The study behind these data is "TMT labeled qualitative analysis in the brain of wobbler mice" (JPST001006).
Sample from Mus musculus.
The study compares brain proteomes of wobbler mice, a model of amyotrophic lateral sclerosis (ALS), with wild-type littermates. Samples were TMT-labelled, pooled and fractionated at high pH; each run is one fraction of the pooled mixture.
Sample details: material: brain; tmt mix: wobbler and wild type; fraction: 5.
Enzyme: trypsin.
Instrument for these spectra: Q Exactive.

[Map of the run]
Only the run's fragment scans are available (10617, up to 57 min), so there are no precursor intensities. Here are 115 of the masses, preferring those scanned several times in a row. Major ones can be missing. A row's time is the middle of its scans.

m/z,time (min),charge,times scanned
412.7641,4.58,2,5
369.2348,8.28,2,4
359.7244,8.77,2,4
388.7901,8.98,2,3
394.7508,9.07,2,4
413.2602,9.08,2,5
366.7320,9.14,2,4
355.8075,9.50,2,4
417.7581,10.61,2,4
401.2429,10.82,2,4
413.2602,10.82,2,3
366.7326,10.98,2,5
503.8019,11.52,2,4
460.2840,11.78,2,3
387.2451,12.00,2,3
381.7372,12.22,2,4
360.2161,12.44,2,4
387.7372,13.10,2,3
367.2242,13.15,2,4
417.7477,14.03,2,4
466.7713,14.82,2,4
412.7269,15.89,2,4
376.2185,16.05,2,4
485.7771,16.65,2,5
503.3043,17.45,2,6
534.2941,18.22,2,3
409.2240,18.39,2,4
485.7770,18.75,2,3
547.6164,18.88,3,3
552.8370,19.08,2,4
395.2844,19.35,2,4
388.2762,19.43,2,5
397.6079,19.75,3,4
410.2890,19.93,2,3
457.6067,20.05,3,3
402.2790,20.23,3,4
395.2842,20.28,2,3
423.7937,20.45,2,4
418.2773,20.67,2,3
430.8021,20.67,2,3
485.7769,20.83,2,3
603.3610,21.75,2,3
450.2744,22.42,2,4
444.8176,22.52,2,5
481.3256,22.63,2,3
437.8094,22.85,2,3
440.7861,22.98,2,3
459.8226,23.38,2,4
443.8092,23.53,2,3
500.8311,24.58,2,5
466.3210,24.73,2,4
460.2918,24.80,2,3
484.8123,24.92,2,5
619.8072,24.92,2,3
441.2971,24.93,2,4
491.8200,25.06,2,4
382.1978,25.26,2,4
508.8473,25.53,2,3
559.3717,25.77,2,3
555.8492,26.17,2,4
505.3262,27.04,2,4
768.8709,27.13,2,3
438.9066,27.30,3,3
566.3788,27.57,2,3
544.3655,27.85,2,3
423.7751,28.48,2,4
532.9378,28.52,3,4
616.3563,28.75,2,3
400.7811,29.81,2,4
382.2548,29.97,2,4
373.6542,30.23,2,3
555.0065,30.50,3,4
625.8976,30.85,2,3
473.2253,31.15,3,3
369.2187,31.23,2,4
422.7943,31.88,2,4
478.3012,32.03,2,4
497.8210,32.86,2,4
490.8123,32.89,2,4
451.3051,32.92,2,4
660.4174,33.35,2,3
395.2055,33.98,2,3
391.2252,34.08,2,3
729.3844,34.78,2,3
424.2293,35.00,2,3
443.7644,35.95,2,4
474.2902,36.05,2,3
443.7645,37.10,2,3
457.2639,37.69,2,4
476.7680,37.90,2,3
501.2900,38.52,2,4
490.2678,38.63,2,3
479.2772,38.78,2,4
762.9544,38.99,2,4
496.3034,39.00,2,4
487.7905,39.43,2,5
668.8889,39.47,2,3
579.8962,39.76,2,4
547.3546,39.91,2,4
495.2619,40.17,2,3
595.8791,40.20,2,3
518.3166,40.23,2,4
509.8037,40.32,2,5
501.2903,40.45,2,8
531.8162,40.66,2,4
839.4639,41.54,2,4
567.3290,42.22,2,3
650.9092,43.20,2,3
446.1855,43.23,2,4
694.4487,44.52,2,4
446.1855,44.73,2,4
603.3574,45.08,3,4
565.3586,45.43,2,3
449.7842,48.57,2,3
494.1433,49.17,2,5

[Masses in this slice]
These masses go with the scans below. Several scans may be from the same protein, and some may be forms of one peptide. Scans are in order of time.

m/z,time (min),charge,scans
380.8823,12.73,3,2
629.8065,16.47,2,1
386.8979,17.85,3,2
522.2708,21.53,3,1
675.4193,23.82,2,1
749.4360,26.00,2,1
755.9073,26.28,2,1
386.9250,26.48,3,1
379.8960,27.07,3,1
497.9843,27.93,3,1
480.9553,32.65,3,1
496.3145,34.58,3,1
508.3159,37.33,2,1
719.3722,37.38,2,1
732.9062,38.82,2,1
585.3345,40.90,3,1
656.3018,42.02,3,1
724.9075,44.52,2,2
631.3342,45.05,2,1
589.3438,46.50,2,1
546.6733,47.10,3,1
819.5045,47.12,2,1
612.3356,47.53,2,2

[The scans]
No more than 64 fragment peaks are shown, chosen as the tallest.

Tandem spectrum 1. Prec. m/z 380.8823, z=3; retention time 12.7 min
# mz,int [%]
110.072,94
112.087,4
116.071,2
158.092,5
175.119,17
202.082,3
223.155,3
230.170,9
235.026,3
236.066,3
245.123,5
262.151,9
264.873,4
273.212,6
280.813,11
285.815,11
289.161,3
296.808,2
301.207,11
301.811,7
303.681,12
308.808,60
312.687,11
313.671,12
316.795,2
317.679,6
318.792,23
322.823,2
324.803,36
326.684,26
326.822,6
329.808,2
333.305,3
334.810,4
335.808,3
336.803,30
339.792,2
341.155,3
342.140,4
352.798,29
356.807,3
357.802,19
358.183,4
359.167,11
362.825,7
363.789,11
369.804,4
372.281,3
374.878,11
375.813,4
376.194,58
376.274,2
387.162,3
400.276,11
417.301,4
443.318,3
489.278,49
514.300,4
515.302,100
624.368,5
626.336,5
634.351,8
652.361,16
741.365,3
First choice: (+229.16)-AVDHINSR
Conf.: confident, 99%
Next best: none
Identified fragments: 515.302 [b3]; 110.072 [immonium H]; 376.194 [y3]; 489.278 [y4]; 326.684 [b4(2+)]; 175.119 [y1]; 652.361 [b4]; 313.671 [y5(2+)]; 359.167 [y3-NH3]; 400.276 [b2]; 301.207 [b1]; 374.878 [precursor-H2O(3+)]; 280.813 [y7(3+)]; 230.170 [cleaved tag]; 262.151 [y2]; 634.351 [b4-H2O]; 273.212 [a1]; 317.679 [b4-H2O(2+)]; 158.092 [y1-NH3]; 626.336 [y5]; 245.123 [y2-NH3]; 624.368 [a4]; 358.183 [y3-H2O]; 112.087 [immonium R-NH3]; 202.082 [int(NS)]; 372.281 [a2]; 741.365 [y6]

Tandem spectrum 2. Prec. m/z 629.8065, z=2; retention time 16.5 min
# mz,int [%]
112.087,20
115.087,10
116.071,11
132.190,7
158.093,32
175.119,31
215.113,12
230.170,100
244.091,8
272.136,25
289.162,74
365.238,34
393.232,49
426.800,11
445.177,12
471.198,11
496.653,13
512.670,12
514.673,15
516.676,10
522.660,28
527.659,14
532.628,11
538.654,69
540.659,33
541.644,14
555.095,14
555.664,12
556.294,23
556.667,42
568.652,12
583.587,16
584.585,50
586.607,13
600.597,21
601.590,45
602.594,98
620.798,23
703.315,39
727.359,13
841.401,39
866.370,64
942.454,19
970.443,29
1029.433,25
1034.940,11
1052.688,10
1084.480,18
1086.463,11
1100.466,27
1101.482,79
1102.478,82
First choice: (+229.16)-YYGGGNEGGR
Conf.: confident, 99%
Next best: none
Identified fragments: 230.170 [cleaved tag]; 289.162 [y3]; 866.370 [y9]; 393.232 [b1]; 841.401 [b6]; 703.315 [y8]; 365.238 [a1]; 158.093 [y1-NH3]; 175.119 [y1]; 970.443 [b7]; 272.136 [y3-NH3]; 620.798 [precursor-H2O(2+)]; 556.294 [b2]; 112.087 [immonium R-NH3]; 942.454 [a7]; 1084.480 [b9]; 727.359 [b5]; 215.113 [y2-NH3]; 244.091 [int(EGG)]

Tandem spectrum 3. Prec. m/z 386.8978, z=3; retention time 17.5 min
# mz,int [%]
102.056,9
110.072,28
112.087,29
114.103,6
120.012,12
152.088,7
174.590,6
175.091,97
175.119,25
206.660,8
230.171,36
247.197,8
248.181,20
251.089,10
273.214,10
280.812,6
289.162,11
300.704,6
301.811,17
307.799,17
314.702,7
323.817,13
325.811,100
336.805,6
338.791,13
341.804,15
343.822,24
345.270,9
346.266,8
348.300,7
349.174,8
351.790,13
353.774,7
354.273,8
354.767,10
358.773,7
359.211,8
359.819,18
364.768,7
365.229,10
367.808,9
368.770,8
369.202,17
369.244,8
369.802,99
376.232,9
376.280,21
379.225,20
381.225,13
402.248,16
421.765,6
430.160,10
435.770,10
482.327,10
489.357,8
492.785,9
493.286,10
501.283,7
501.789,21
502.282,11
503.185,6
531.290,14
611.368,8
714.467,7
First choice: (+229.16)-RLEEINR
Conf.: possible, 40%
Next best: (+229.16)-RIEELNR, possible, 40%; (+229.16)-IREEINR, unlikely, 5%
Identified fragments (top candidate): 230.171 [cleaved tag]; 112.087 [immonium R-NH3]; 175.119 [y1]; 379.225 [b4(2+)]; 402.248 [y3]; 531.290 [y4]; 381.225 [precursor-NH3(3+)]; 289.162 [y2]; 493.286 [b6(2+) 13C]; 482.327 [b2-NH3]; 435.770 [b5(2+)]; 102.056 [immonium E]; 492.785 [b6(2+)]; 611.368 [b3-NH3]; 314.702 [b3(2+)]

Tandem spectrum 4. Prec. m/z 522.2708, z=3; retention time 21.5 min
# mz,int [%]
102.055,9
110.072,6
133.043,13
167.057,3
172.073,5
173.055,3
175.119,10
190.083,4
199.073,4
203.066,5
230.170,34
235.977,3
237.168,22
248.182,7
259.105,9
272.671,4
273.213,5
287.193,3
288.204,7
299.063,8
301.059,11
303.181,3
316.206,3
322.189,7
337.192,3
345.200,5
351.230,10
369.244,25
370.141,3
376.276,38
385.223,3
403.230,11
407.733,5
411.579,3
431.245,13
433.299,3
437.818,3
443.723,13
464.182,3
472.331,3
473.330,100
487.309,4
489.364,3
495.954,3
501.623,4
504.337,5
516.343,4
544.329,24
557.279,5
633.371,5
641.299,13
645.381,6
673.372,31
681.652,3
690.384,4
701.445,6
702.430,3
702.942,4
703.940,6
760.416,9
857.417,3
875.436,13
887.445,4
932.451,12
First choice: (+229.16)-GGSLESDGC(+57.02)PK(+229.16)
Conf.: confident, 99%
Next best: none
Identified fragments: 473.330 [y2]; 376.276 [y1]; 230.170 [cleaved tag]; 673.372 [b5]; 544.329 [b4]; 237.168 [y2(2+)]; 875.436 [b7]; 133.043 [immonium C(cam)]; 431.245 [b3]; 932.451 [b8]; 760.416 [b6]; 102.055 [immonium E]; 645.381 [a5]; 633.371 [y3]; 203.066 [int(SD)]; 690.384 [y4]; 857.417 [b7-H2O]; 173.055 [int(DG)]; 287.193 [b1]

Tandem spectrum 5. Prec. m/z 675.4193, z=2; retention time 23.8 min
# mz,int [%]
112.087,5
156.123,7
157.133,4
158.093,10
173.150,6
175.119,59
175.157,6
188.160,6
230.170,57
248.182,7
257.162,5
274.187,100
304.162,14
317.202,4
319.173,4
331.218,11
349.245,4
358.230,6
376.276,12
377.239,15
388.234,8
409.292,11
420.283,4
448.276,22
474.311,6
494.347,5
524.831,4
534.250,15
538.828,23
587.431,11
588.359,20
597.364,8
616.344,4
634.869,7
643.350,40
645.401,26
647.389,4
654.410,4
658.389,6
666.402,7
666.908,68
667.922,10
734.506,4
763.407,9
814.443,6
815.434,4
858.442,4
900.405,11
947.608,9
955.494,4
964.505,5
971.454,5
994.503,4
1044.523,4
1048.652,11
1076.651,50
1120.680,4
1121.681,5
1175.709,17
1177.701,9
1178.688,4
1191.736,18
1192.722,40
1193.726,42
First choice: (+229.16)-K(+229.16)FVNEVR
Conf.: probable, 90%
Next best: none
Identified fragments: 274.187 [y2]; 666.908 [precursor-NH3(2+)]; 175.119 [y1]; 230.170 [cleaved tag]; 1076.651 [b5]; 538.828 [b5(2+)]; 588.359 [b6(2+)]; 1175.709 [b6]; 587.431 [b1]; 1048.652 [a5]; 158.093 [y1-NH3]; 947.608 [b4]; 763.407 [y6]; 666.402 [precursor-H2O(2+)]; 474.311 [b4(2+)]; 257.162 [y2-NH3]; 112.087 [immonium R-NH3]; 734.506 [b2]; 616.344 [y5]

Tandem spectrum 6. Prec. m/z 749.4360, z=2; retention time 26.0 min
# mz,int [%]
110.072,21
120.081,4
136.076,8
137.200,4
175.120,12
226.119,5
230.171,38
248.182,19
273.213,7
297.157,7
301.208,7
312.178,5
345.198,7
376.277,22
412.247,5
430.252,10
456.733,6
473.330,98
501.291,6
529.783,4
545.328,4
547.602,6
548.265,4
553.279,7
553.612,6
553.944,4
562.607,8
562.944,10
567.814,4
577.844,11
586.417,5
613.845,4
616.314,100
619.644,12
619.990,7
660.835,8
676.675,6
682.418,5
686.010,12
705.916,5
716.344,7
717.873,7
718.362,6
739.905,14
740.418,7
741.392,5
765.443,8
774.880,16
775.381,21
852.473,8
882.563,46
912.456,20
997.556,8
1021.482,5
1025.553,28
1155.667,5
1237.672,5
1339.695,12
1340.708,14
First choice: (+229.16)-AEADPQAIPK(+229.16)
Conf.: confident, 99%
Next best: none
Identified fragments: 616.314 [b4]; 473.330 [y2]; 882.563 [y6]; 230.171 [cleaved tag]; 1025.553 [b8]; 376.277 [y1]; 912.456 [b7]; 430.252 [b2]; 997.556 [a8]; 297.157 [int(PQA)]; 301.208 [b1]; 273.213 [a1]; 501.291 [b3]; 586.417 [y3]; 226.119 [int(PQ)]; 412.247 [b2-H2O]

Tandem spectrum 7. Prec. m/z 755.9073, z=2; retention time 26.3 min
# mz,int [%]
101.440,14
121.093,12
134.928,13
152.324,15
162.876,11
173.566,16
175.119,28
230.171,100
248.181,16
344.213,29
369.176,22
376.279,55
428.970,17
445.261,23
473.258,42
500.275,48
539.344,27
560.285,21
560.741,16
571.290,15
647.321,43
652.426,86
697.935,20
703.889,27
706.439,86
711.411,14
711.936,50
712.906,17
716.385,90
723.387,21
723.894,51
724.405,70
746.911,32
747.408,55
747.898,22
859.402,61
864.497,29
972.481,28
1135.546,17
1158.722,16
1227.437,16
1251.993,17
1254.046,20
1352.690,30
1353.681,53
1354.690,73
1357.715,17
First choice: (+229.16)-NESSPDLYK(+229.16)
Conf.: confident, 99%
Next best: none
Identified fragments: 230.171 [cleaved tag]; 652.426 [y3]; 859.402 [b6]; 747.408 [precursor-NH3(2+)]; 376.279 [y1]; 647.321 [b4]; 473.258 [b2]; 746.911 [precursor-H2O(2+)]; 864.497 [y5]; 344.213 [b1]; 972.481 [b7]; 539.344 [y2]; 445.261 [a2]; 560.285 [b3]; 1135.546 [b8]

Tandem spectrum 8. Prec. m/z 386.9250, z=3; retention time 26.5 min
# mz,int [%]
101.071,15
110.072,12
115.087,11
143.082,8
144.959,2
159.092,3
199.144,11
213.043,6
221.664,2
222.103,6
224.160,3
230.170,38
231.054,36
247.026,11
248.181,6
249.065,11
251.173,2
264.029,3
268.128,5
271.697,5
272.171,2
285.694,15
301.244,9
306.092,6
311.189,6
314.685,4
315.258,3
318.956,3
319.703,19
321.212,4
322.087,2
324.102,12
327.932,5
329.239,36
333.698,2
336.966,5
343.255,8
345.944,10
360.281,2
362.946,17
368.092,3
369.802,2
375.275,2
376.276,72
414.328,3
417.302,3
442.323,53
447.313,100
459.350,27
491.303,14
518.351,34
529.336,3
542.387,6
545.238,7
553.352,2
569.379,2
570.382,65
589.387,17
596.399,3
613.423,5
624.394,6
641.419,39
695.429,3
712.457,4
First choice: (+229.16)-VLQAAAK(+229.16)
Conf.: confident, 99%
Next best: none
Identified fragments: 447.313 [y2]; 376.276 [y1]; 570.382 [b3]; 442.323 [b2]; 641.419 [b4]; 230.170 [cleaved tag]; 329.239 [b1]; 518.351 [y3]; 589.387 [y4]; 101.071 [immonium Q]; 115.087 [int(AA-CO)]; 301.244 [a1]; 143.082 [int(AA)]; 624.394 [b4-NH3]; 542.387 [a3]; 613.423 [a4]; 712.457 [b5]; 224.160 [y2(2+)]; 695.429 [b5-NH3]; 414.328 [a2]; 553.352 [b3-NH3]

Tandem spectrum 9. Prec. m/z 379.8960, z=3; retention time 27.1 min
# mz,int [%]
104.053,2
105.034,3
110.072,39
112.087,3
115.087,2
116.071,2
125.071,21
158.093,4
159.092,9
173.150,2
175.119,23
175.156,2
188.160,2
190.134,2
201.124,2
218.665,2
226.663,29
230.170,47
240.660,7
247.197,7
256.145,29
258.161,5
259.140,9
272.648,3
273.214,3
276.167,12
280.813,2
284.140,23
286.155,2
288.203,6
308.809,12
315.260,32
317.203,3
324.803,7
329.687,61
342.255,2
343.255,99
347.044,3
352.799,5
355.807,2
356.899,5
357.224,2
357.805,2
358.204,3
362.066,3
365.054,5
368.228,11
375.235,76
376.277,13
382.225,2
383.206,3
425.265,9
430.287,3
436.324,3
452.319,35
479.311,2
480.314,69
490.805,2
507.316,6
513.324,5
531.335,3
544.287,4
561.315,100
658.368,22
First choice: (+229.16)-LHPWVTR
Conf.: confident, 99%
Next best: none
Identified fragments: 561.315 [y4]; 343.255 [b1]; 375.235 [y3]; 480.314 [b2]; 329.687 [y5(2+)]; 230.170 [cleaved tag]; 110.072 [immonium H]; 452.319 [a2]; 315.260 [a1]; 256.145 [int(PW-CO)]; 175.119 [y1]; 284.140 [int(PW)]; 658.368 [y5]; 276.167 [y2]; 159.092 [immonium W]; 259.140 [y2-NH3]; 240.660 [b2(2+)]; 258.161 [int(WV-CO)]; 158.093 [y1-NH3]; 544.287 [y4-NH3]; 383.206 [int(PWV)]; 272.648 [y4-NH3(2+)]; 112.087 [immonium R-NH3]; 382.225 [b4(2+)]; 201.124 [int(VT)]; 357.224 [y3-H2O]; 286.155 [int(WV)]

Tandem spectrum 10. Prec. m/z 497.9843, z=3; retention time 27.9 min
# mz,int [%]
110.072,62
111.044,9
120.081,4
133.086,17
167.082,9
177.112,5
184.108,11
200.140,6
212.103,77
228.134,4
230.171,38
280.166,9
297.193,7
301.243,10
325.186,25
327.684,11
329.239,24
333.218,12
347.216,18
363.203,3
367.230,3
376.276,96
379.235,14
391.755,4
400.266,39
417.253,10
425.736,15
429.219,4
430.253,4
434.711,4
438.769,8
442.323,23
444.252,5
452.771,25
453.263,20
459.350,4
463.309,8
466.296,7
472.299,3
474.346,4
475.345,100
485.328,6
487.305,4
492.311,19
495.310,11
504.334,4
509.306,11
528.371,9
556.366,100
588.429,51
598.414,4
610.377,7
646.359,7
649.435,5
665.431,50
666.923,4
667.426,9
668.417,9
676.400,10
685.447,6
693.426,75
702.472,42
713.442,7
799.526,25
First choice: (+229.16)-VLNHPNIVK(+229.16)
Conf.: confident, 99%
Next best: none
Identified fragments: 556.366 [b3]; 475.345 [y2]; 376.276 [y1]; 212.103 [int(PN)]; 693.426 [b4]; 110.072 [immonium H]; 588.429 [y3]; 665.431 [a4]; 702.472 [y4]; 400.266 [y5(2+)]; 230.171 [cleaved tag]; 325.186 [int(PNI)]; 799.526 [y5]; 329.239 [b1]; 442.323 [b2]; 492.311 [precursor-NH3(3+)]; 347.216 [b4(2+)]; 509.306 [b7(2+)]; 184.108 [int(PN-CO)]; 676.400 [b4-NH3]; 301.243 [a1]; 528.371 [a3]; 200.140 [int(LN-CO)]; 685.447 [y4-NH3]; 444.252 [b6-NH3(2+)]; 391.755 [y5-NH3(2+)]; 228.134 [int(LN)]

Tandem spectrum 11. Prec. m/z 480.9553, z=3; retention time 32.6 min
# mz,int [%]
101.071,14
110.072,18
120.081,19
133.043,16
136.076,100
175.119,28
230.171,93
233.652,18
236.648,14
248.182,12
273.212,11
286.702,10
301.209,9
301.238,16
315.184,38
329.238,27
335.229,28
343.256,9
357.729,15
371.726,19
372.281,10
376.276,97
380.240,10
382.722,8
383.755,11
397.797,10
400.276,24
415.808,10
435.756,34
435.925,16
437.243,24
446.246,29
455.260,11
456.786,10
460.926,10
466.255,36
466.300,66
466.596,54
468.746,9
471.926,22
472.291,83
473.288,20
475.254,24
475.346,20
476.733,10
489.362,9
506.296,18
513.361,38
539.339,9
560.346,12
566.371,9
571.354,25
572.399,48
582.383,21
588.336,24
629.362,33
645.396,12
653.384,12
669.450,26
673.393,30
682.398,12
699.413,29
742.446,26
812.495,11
First choice: (+229.16)-VHYLQVPLSR
Conf.: confident, 99%
Next best: none
Identified fragments: 136.076 [immonium Y]; 230.171 [cleaved tag]; 472.291 [y4]; 466.300 [b2]; 315.184 [b3(2+)]; 435.756 [b5(2+)]; 629.362 [b3]; 699.413 [y6]; 175.119 [y1]; 329.238 [b1]; 742.446 [b4]; 571.354 [y5]; 371.726 [b4(2+)]; 233.652 [b2(2+)]; 110.072 [immonium H]; 236.648 [y4(2+)]; 101.071 [immonium Q]; 455.260 [y4-NH3]; 812.495 [y7]
Probable second peptide in the scan: (+229.16)-AVLC(+57.02)PPPVK(+229.16), charge 3, m/z 480.30; its peaks: 376.276 [y1]; 400.276 [b2]; 475.346 [y2]; 513.361 [b3]; 572.399 [y3]; 669.450 [y4]; 673.393 [b4]

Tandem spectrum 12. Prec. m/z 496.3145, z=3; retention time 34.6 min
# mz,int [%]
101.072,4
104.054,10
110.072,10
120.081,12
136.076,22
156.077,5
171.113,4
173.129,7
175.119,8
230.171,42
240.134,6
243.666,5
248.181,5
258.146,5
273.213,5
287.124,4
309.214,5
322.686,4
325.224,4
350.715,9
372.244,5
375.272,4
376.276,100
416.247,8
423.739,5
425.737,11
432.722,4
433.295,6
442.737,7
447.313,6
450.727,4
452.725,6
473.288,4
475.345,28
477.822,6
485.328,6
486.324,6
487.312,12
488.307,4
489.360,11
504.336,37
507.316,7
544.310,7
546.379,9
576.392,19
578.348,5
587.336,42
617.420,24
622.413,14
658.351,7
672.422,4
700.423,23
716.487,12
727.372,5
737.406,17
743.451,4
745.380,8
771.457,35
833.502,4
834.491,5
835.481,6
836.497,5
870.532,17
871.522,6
First choice: (+229.16)-VSGNLAVIQK(+229.16)
Conf.: confident, 99%
Next best: none
Identified fragments: 376.276 [y1]; 230.171 [cleaved tag]; 587.336 [b4]; 504.336 [y2]; 771.457 [b6]; 617.420 [y3]; 700.423 [b5]; 870.532 [b7]; 716.487 [y4]; 487.312 [y2-NH3]; 486.324 [y2-H2O]; 309.214 [y3(2+)]; 171.113 [int(AV)]; 473.288 [b3]; 101.072 [immonium Q]; 672.422 [a5]

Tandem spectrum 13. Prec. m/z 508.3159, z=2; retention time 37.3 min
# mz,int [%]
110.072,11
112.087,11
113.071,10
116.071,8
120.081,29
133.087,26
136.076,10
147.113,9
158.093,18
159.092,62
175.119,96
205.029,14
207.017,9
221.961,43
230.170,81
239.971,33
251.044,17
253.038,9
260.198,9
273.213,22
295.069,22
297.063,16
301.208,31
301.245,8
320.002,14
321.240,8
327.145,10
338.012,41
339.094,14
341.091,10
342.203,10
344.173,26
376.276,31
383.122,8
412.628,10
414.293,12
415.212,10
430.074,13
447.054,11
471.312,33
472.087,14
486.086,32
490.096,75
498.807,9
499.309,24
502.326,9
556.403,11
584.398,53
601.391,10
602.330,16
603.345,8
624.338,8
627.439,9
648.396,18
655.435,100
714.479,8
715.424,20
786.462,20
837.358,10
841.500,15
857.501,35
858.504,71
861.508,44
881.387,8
First choice: (+229.16)-AIGLAWR
Conf.: probable, 95%
Next best: none
Identified fragments: 655.435 [b5]; 175.119 [y1]; 230.170 [cleaved tag]; 159.092 [immonium W]; 584.398 [b4]; 471.312 [b3]; 301.208 [b1]; 344.173 [y2-NH3]; 499.309 [precursor-H2O(2+)]; 273.213 [a1]; 715.424 [y6]; 158.093 [y1-NH3]; 414.293 [b2]; 112.087 [immonium R-NH3]; 556.403 [a4]; 415.212 [y3-NH3]; 627.439 [a5]

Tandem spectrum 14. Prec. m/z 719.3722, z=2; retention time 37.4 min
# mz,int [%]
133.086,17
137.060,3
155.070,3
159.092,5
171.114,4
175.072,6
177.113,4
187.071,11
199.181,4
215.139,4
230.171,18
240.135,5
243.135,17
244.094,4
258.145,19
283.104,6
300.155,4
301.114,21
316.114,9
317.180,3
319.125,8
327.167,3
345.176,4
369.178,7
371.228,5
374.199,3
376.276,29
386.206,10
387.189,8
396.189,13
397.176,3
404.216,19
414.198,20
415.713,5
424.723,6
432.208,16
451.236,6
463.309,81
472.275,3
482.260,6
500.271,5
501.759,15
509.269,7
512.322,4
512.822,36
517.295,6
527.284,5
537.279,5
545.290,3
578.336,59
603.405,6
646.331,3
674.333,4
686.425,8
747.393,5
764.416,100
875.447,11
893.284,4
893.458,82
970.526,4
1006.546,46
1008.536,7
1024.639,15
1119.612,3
First choice: SSSGLLEWDSK(+229.16)
Conf.: confident, 99%
Next best: none
Identified fragments: 764.416 [y4]; 893.458 [y5]; 463.309 [y2]; 578.336 [y3]; 1006.546 [y6]; 376.276 [y1]; 301.114 [b4-H2O]; 414.198 [b5-H2O]; 404.216 [a5]; 258.145 [int(SGL)]; 230.171 [cleaved tag]; 243.135 [int(LE)]; 432.208 [b5]; 875.447 [y5-H2O]; 319.125 [b4]; 517.295 [a6]; 175.072 [b2]; 527.284 [b6-H2O]; 159.092 [immonium W]; 240.135 [int(SGL-H2O)]; 747.393 [y4-NH3]; 371.228 [int(SGLL)]; 215.139 [int(LE-CO)]; 244.094 [b3-H2O]; 171.114 [int(GL)]; 345.176 [int(SSGL)]; 674.333 [b7]; 545.290 [b6]

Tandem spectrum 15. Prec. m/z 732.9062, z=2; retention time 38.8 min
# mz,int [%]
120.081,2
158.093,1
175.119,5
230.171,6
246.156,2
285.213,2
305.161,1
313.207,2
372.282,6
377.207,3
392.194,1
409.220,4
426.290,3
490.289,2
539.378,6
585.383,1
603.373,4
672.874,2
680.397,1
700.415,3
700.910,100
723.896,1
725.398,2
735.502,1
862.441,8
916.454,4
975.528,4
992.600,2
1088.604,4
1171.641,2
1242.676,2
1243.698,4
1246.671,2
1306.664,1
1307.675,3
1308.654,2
First choice: (+229.16)-M(+15.99)ILPVGAESFR
Conf.: confident, 99%
Next best: none
Identified fragments: 700.910 [precursor-CH4SO(2+)]; 862.441 [y8]; 230.171 [cleaved tag]; 539.378 [b3-CH4SO]; 175.119 [y1]; 603.373 [b3]; 975.528 [y9]; 1088.604 [y10]; 409.220 [y3]; 426.290 [b2-CH4SO]; 377.207 [b1]; 490.289 [b2]; 120.081 [immonium F]; 992.600 [b8-CH4SO]; 158.093 [y1-NH3]; 392.194 [y3-NH3]; 305.161 [y2-NH3]; 723.896 [precursor-H2O(2+)]

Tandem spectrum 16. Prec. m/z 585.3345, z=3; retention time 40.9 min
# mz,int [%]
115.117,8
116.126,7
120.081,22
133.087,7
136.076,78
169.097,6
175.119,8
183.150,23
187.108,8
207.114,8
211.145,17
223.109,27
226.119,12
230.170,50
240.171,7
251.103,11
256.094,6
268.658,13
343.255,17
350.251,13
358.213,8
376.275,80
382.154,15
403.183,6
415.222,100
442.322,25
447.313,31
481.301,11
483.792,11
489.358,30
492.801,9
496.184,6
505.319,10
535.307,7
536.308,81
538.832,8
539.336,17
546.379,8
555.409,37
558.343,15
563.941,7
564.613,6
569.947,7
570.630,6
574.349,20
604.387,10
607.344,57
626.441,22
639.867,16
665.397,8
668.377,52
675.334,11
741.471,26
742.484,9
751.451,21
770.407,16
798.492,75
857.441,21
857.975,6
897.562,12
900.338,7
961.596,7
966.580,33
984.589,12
First choice: (+229.16)-LVLADGVSYAC(+57.02)K(+229.16)
Conf.: confident, 99%
Next best: none
Identified fragments: 536.308 [y2]; 376.275 [y1]; 136.076 [immonium Y]; 798.492 [b6]; 607.344 [y3]; 230.170 [cleaved tag]; 555.409 [b3]; 966.580 [b8-H2O]; 223.109 [int(SY-CO)]; 741.471 [b5]; 442.322 [b2]; 626.441 [b4]; 857.441 [y5]; 343.255 [b1]; 770.407 [y4]; 268.658 [y2(2+)]; 984.589 [b8]; 897.562 [b7]; 251.103 [int(SY)]; 187.108 [int(VS)]; 169.097 [int(VS-H2O)]

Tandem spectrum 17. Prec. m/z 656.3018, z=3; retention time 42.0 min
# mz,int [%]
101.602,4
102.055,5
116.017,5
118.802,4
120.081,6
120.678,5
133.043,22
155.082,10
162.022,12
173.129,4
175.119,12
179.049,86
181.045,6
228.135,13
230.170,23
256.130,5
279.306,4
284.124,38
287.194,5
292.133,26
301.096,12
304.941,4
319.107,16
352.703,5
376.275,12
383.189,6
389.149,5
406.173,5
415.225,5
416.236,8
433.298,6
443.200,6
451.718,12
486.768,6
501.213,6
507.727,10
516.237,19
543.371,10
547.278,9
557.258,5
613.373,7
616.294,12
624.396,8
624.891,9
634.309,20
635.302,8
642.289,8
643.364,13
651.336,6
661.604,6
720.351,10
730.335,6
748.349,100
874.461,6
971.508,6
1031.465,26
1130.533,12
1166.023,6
First choice: (+229.16)-GEMSNPGEVC(+57.02)SALNLC(+57.02)
Conf.: confident, 99%
Next best: none
Identified fragments: 748.349 [b5]; 179.049 [y1]; 284.124 [int(PGE)]; 292.133 [y2]; 1031.465 [b8]; 230.170 [cleaved tag]; 133.043 [immonium C(cam)]; 634.309 [b4]; 319.107 [int(C(+57.02)SA)]; 228.135 [int(LN)]; 1130.533 [b9]; 616.294 [b4-H2O]; 301.096 [int(C(+57.02)SA-H2O)]; 155.082 [int(PG)]; 720.351 [a5]; 547.278 [b3]; 416.236 [b2]; 730.335 [b5-H2O]; 389.149 [y3-NH3]; 102.055 [immonium E]; 406.173 [y3]; 287.194 [b1]

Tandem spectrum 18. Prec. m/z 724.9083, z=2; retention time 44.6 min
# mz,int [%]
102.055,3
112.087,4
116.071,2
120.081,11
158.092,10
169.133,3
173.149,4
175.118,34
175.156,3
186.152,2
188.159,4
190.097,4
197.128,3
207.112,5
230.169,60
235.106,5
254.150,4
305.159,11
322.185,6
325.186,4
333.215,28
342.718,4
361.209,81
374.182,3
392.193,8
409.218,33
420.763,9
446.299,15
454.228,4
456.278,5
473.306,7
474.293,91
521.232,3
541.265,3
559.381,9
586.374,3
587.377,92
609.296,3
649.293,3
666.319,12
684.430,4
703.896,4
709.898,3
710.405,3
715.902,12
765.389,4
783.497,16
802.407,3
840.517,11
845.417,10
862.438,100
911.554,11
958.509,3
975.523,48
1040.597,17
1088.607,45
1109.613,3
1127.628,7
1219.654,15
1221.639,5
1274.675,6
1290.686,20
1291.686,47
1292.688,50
Against scan 15, this peptide measures about 16.00 Da lighter. The peaks in common include that scan's y1, y3, y8, y9 and y10. Shifted by that mass: scan 15's b1 to 361.209, b2 to 474.293, b3 to 587.377.
First choice: (+229.16)-MILPVGAESFR
Conf.: confident, 99%
Next best: none
Identified fragments: 862.438 [y8]; 587.377 [b3]; 474.293 [b2]; 361.209 [b1]; 230.169 [cleaved tag]; 975.523 [y9]; 1088.607 [y10]; 175.118 [y1]; 409.218 [y3]; 333.215 [a1]; 1040.597 [b8]; 783.497 [b5]; 446.299 [a2]; 715.902 [precursor-H2O(2+)]; 666.319 [y6]; 911.554 [b7]; 120.081 [immonium F]; 840.517 [b6]; 305.159 [y2-NH3]; 158.092 [y1-NH3]; 845.417 [y8-NH3]; 559.381 [a3]; 392.193 [y3-NH3]; 1127.628 [b9]; 322.185 [y2]; 207.112 [int(SF-CO)]; 456.278 [b2-H2O]; 235.106 [int(SF)]; 112.087 [immonium R-NH3]; 765.389 [y7]; 454.228 [int(PVGAE)]; 684.430 [b4]; 254.150 [int(PVG)]; 325.186 [int(PVGA)]; 102.055 [immonium E]; 169.133 [int(PV-CO)]; 649.293 [y6-NH3]; 609.296 [y5]; 521.232 [y4-NH3]; 1109.613 [b9-H2O]; 197.128 [int(PV)]

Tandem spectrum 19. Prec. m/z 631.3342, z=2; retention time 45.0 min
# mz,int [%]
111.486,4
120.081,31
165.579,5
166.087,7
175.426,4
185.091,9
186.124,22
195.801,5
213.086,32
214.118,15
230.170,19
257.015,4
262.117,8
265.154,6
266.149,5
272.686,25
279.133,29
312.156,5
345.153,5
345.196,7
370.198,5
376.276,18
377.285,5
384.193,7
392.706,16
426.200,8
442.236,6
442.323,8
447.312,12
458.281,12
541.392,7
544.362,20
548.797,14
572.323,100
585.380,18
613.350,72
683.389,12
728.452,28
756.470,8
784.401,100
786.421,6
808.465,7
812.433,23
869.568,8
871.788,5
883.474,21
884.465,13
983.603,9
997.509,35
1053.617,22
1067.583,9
First choice: (+229.16)-DLNPDVNVF
Conf.: confident, 99%
Next best: none
Identified fragments: 784.401 [b5]; 572.323 [b3]; 997.509 [b7]; 120.081 [immonium F]; 883.474 [b6]; 230.170 [cleaved tag]; 458.281 [b2]; 426.200 [int(NPDV)]; 166.087 [y1]; 345.196 [b1]; 265.154 [y2]; 312.156 [int(PDV)]

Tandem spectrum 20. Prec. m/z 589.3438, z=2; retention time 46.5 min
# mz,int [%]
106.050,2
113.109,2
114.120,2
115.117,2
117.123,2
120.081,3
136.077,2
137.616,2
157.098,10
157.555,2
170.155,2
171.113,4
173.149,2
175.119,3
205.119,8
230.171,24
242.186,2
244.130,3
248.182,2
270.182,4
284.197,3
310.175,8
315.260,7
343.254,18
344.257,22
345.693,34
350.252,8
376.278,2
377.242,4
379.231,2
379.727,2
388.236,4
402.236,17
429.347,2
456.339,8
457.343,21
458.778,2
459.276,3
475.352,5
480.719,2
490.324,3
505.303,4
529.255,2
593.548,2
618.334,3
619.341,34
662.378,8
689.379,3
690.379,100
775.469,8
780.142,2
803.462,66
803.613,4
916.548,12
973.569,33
First choice: (+229.16)-FGANAILGVS
Conf.: confident, 99%
Next best: none
Identified fragments: 690.379 [b5]; 803.462 [b6]; 619.341 [b4]; 973.569 [b8]; 230.171 [cleaved tag]; 916.548 [b7]; 157.098 [int(GV)]; 205.119 [y2]; 775.469 [a6]; 505.303 [b3]; 377.242 [b1]; 270.182 [int(LGV)]; 171.113 [int(LG)]; 244.130 [y3-H2O]; 120.081 [immonium F]; 284.197 [int(ILG)]; 106.050 [y1]

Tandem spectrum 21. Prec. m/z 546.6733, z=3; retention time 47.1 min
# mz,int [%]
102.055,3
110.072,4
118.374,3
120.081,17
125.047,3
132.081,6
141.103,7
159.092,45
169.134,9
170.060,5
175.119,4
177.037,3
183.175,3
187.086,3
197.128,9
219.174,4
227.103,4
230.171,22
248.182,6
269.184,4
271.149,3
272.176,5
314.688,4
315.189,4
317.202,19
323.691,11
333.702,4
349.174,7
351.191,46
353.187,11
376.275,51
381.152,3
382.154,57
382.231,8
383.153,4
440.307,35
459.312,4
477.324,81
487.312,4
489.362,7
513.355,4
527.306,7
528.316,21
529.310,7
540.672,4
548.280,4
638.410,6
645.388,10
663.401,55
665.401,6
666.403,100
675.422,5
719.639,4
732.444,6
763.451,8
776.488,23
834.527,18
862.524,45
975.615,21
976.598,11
First choice: (+229.16)-PLPEPVLWTK(+229.16)
Conf.: confident, 99%
Next best: none
Identified fragments: 666.403 [b4]; 477.324 [y2]; 663.401 [y3]; 376.275 [y1]; 159.092 [immonium W]; 862.524 [b6]; 440.307 [b2]; 776.488 [y4]; 230.171 [cleaved tag]; 975.615 [b7]; 834.527 [a6]; 323.691 [y3-NH3(2+)]; 645.388 [y3-H2O]; 169.134 [int(PV-CO)]; 197.128 [int(PV)]; 763.451 [b5]; 638.410 [a4]; 227.103 [int(PE)]; 540.672 [precursor-H2O(3+)]; 459.312 [y2-H2O]; 102.055 [immonium E]

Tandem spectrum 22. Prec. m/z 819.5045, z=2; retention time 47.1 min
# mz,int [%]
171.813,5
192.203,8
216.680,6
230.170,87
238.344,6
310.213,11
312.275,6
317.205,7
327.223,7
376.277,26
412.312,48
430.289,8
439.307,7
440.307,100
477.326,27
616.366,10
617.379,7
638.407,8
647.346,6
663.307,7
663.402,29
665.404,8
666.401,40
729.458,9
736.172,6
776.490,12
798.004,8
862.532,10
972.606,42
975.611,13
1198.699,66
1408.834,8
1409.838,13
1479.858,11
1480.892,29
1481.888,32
The same neutral mass as scan 21, at another charge and at about the same time. The peaks in common include that scan's b2, b4, b6, b7, y1, y2, y3 and y4.
First choice: (+229.16)-PLPEPVLWTK(+229.16)
Conf.: confident, 99%
Next best: none
Identified fragments: 440.307 [b2]; 230.170 [cleaved tag]; 1198.699 [y8]; 412.312 [a2]; 972.606 [y6]; 666.401 [b4]; 663.402 [y3]; 477.326 [y2]; 376.277 [y1]; 975.611 [b7]; 776.490 [y4]; 310.213 [int(PVL)]; 862.532 [b6]; 638.407 [a4]; 327.223 [b1]

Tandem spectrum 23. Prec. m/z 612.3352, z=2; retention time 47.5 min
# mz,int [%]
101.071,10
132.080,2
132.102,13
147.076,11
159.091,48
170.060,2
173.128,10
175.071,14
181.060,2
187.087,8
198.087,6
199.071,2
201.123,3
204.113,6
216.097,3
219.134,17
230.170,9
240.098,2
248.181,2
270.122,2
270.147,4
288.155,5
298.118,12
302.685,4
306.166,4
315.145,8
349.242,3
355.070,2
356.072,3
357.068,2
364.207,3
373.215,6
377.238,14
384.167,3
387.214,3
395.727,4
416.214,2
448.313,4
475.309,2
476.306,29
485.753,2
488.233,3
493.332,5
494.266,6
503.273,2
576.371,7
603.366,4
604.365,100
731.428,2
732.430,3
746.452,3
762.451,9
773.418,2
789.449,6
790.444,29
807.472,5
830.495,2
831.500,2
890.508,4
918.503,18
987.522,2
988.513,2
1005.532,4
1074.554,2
First choice: (+229.16)-FVQWQSSI
Conf.: confident, 99%
Next best: none
Identified fragments: 604.365 [b3]; 159.091 [immonium W]; 790.444 [b4]; 476.306 [b2]; 918.503 [b5]; 219.134 [y2]; 377.238 [b1]; 175.071 [int(SS)]; 132.102 [y1]; 147.076 [int(SS-CO)]; 101.071 [immonium Q]; 230.170 [cleaved tag]; 762.451 [a4]; 315.145 [int(QW)]; 576.371 [a3]; 198.087 [int(QS-H2O)]; 288.155 [y3-H2O]; 306.166 [y3]; 448.313 [a2]; 890.508 [a5]; 1005.532 [b6]; 216.097 [int(QS)]; 349.242 [a1]; 201.123 [y2-H2O]; 987.522 [b6-H2O]; 1074.554 [b7-H2O]; 988.513 [b6-NH3]; 773.418 [b4-NH3]; 416.214 [y4-H2O]

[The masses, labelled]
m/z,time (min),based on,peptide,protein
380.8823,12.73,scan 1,(+229.16)-AVDHINSR,Eno2
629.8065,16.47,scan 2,(+229.16)-YYGGGNEGGR,Hnrnpl
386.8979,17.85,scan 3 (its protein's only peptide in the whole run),(+229.16)-RLEEINR (only a guess),"Aif1l (or a close relative), if the peptide is right (rests on one peptide)"
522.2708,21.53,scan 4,(+229.16)-GGSLESDGC(+57.02)PK(+229.16),Mecp2
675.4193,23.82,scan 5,(+229.16)-K(+229.16)FVNEVR,Atp6v0a1 (or a close relative)
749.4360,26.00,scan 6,(+229.16)-AEADPQAIPK(+229.16),Mecp2
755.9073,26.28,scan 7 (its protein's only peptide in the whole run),(+229.16)-NESSPDLYK(+229.16),Usp11 (rests on one peptide)
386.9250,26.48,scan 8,(+229.16)-VLQAAAK(+229.16),Atp6v0a1
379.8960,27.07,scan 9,(+229.16)-LHPWVTR,Camkk2
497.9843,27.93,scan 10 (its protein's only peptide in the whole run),(+229.16)-VLNHPNIVK(+229.16),Mark2 (rests on one peptide)
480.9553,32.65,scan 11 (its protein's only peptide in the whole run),(+229.16)-VHYLQVPLSR,Gpr162 (rests on one peptide)
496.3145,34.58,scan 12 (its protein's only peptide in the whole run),(+229.16)-VSGNLAVIQK(+229.16),Arhgap12 (rests on one peptide)
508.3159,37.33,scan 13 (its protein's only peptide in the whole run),(+229.16)-AIGLAWR,Ptprj (rests on one peptide)
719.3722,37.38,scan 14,SSSGLLEWDSK(+229.16),Hnrnpl
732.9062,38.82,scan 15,(+229.16)-M(+15.99)ILPVGAESFR,Eno2
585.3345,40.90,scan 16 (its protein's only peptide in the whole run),(+229.16)-LVLADGVSYAC(+57.02)K(+229.16),Npepl1 (rests on one peptide)
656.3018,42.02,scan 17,(+229.16)-GEMSNPGEVC(+57.02)SALNLC(+57.02),Psap
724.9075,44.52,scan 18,(+229.16)-MILPVGAESFR,Eno2
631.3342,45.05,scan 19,(+229.16)-DLNPDVNVF,Atp6v0a1
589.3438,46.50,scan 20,(+229.16)-FGANAILGVS,Eno2 (or a close relative)
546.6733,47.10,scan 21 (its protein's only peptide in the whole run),(+229.16)-PLPEPVLWTK(+229.16),Cadm2 (rests on one peptide)
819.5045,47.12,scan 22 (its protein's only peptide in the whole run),(+229.16)-PLPEPVLWTK(+229.16),Cadm2 (rests on one peptide)
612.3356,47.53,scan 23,(+229.16)-FVQWQSSI,Ttyh1

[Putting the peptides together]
- Scans 1, 15, 18 and 20: 3 peptides of Gamma-enolase (Eno2, P17183). These scans cover residues 65-72, 106-115 and 169-179 of its 434 residues. 1 of the peptides could also come from a close relative.
- Scans 2 and 14: 2 peptides of Heterogeneous nuclear ribonucleoprotein L (Hnrnpl, Q8R081). These scans cover residues 47-56 and 539-549 of its 586 residues.
- Scans 4 and 6: 2 peptides of Methyl-CpG-binding protein 2 (Mecp2, Q9Z2D6). These scans cover residues 257-266 and 419-429 of its 484 residues.
- Scans 5, 8 and 19: 3 peptides of V-type proton ATPase 116 kDa subunit a 1 (Atp6v0a1, Q9Z1G4). These scans cover residues 39-47, 50-56 and 289-295 of its 839 residues. 1 of the peptides could also come from a close relative.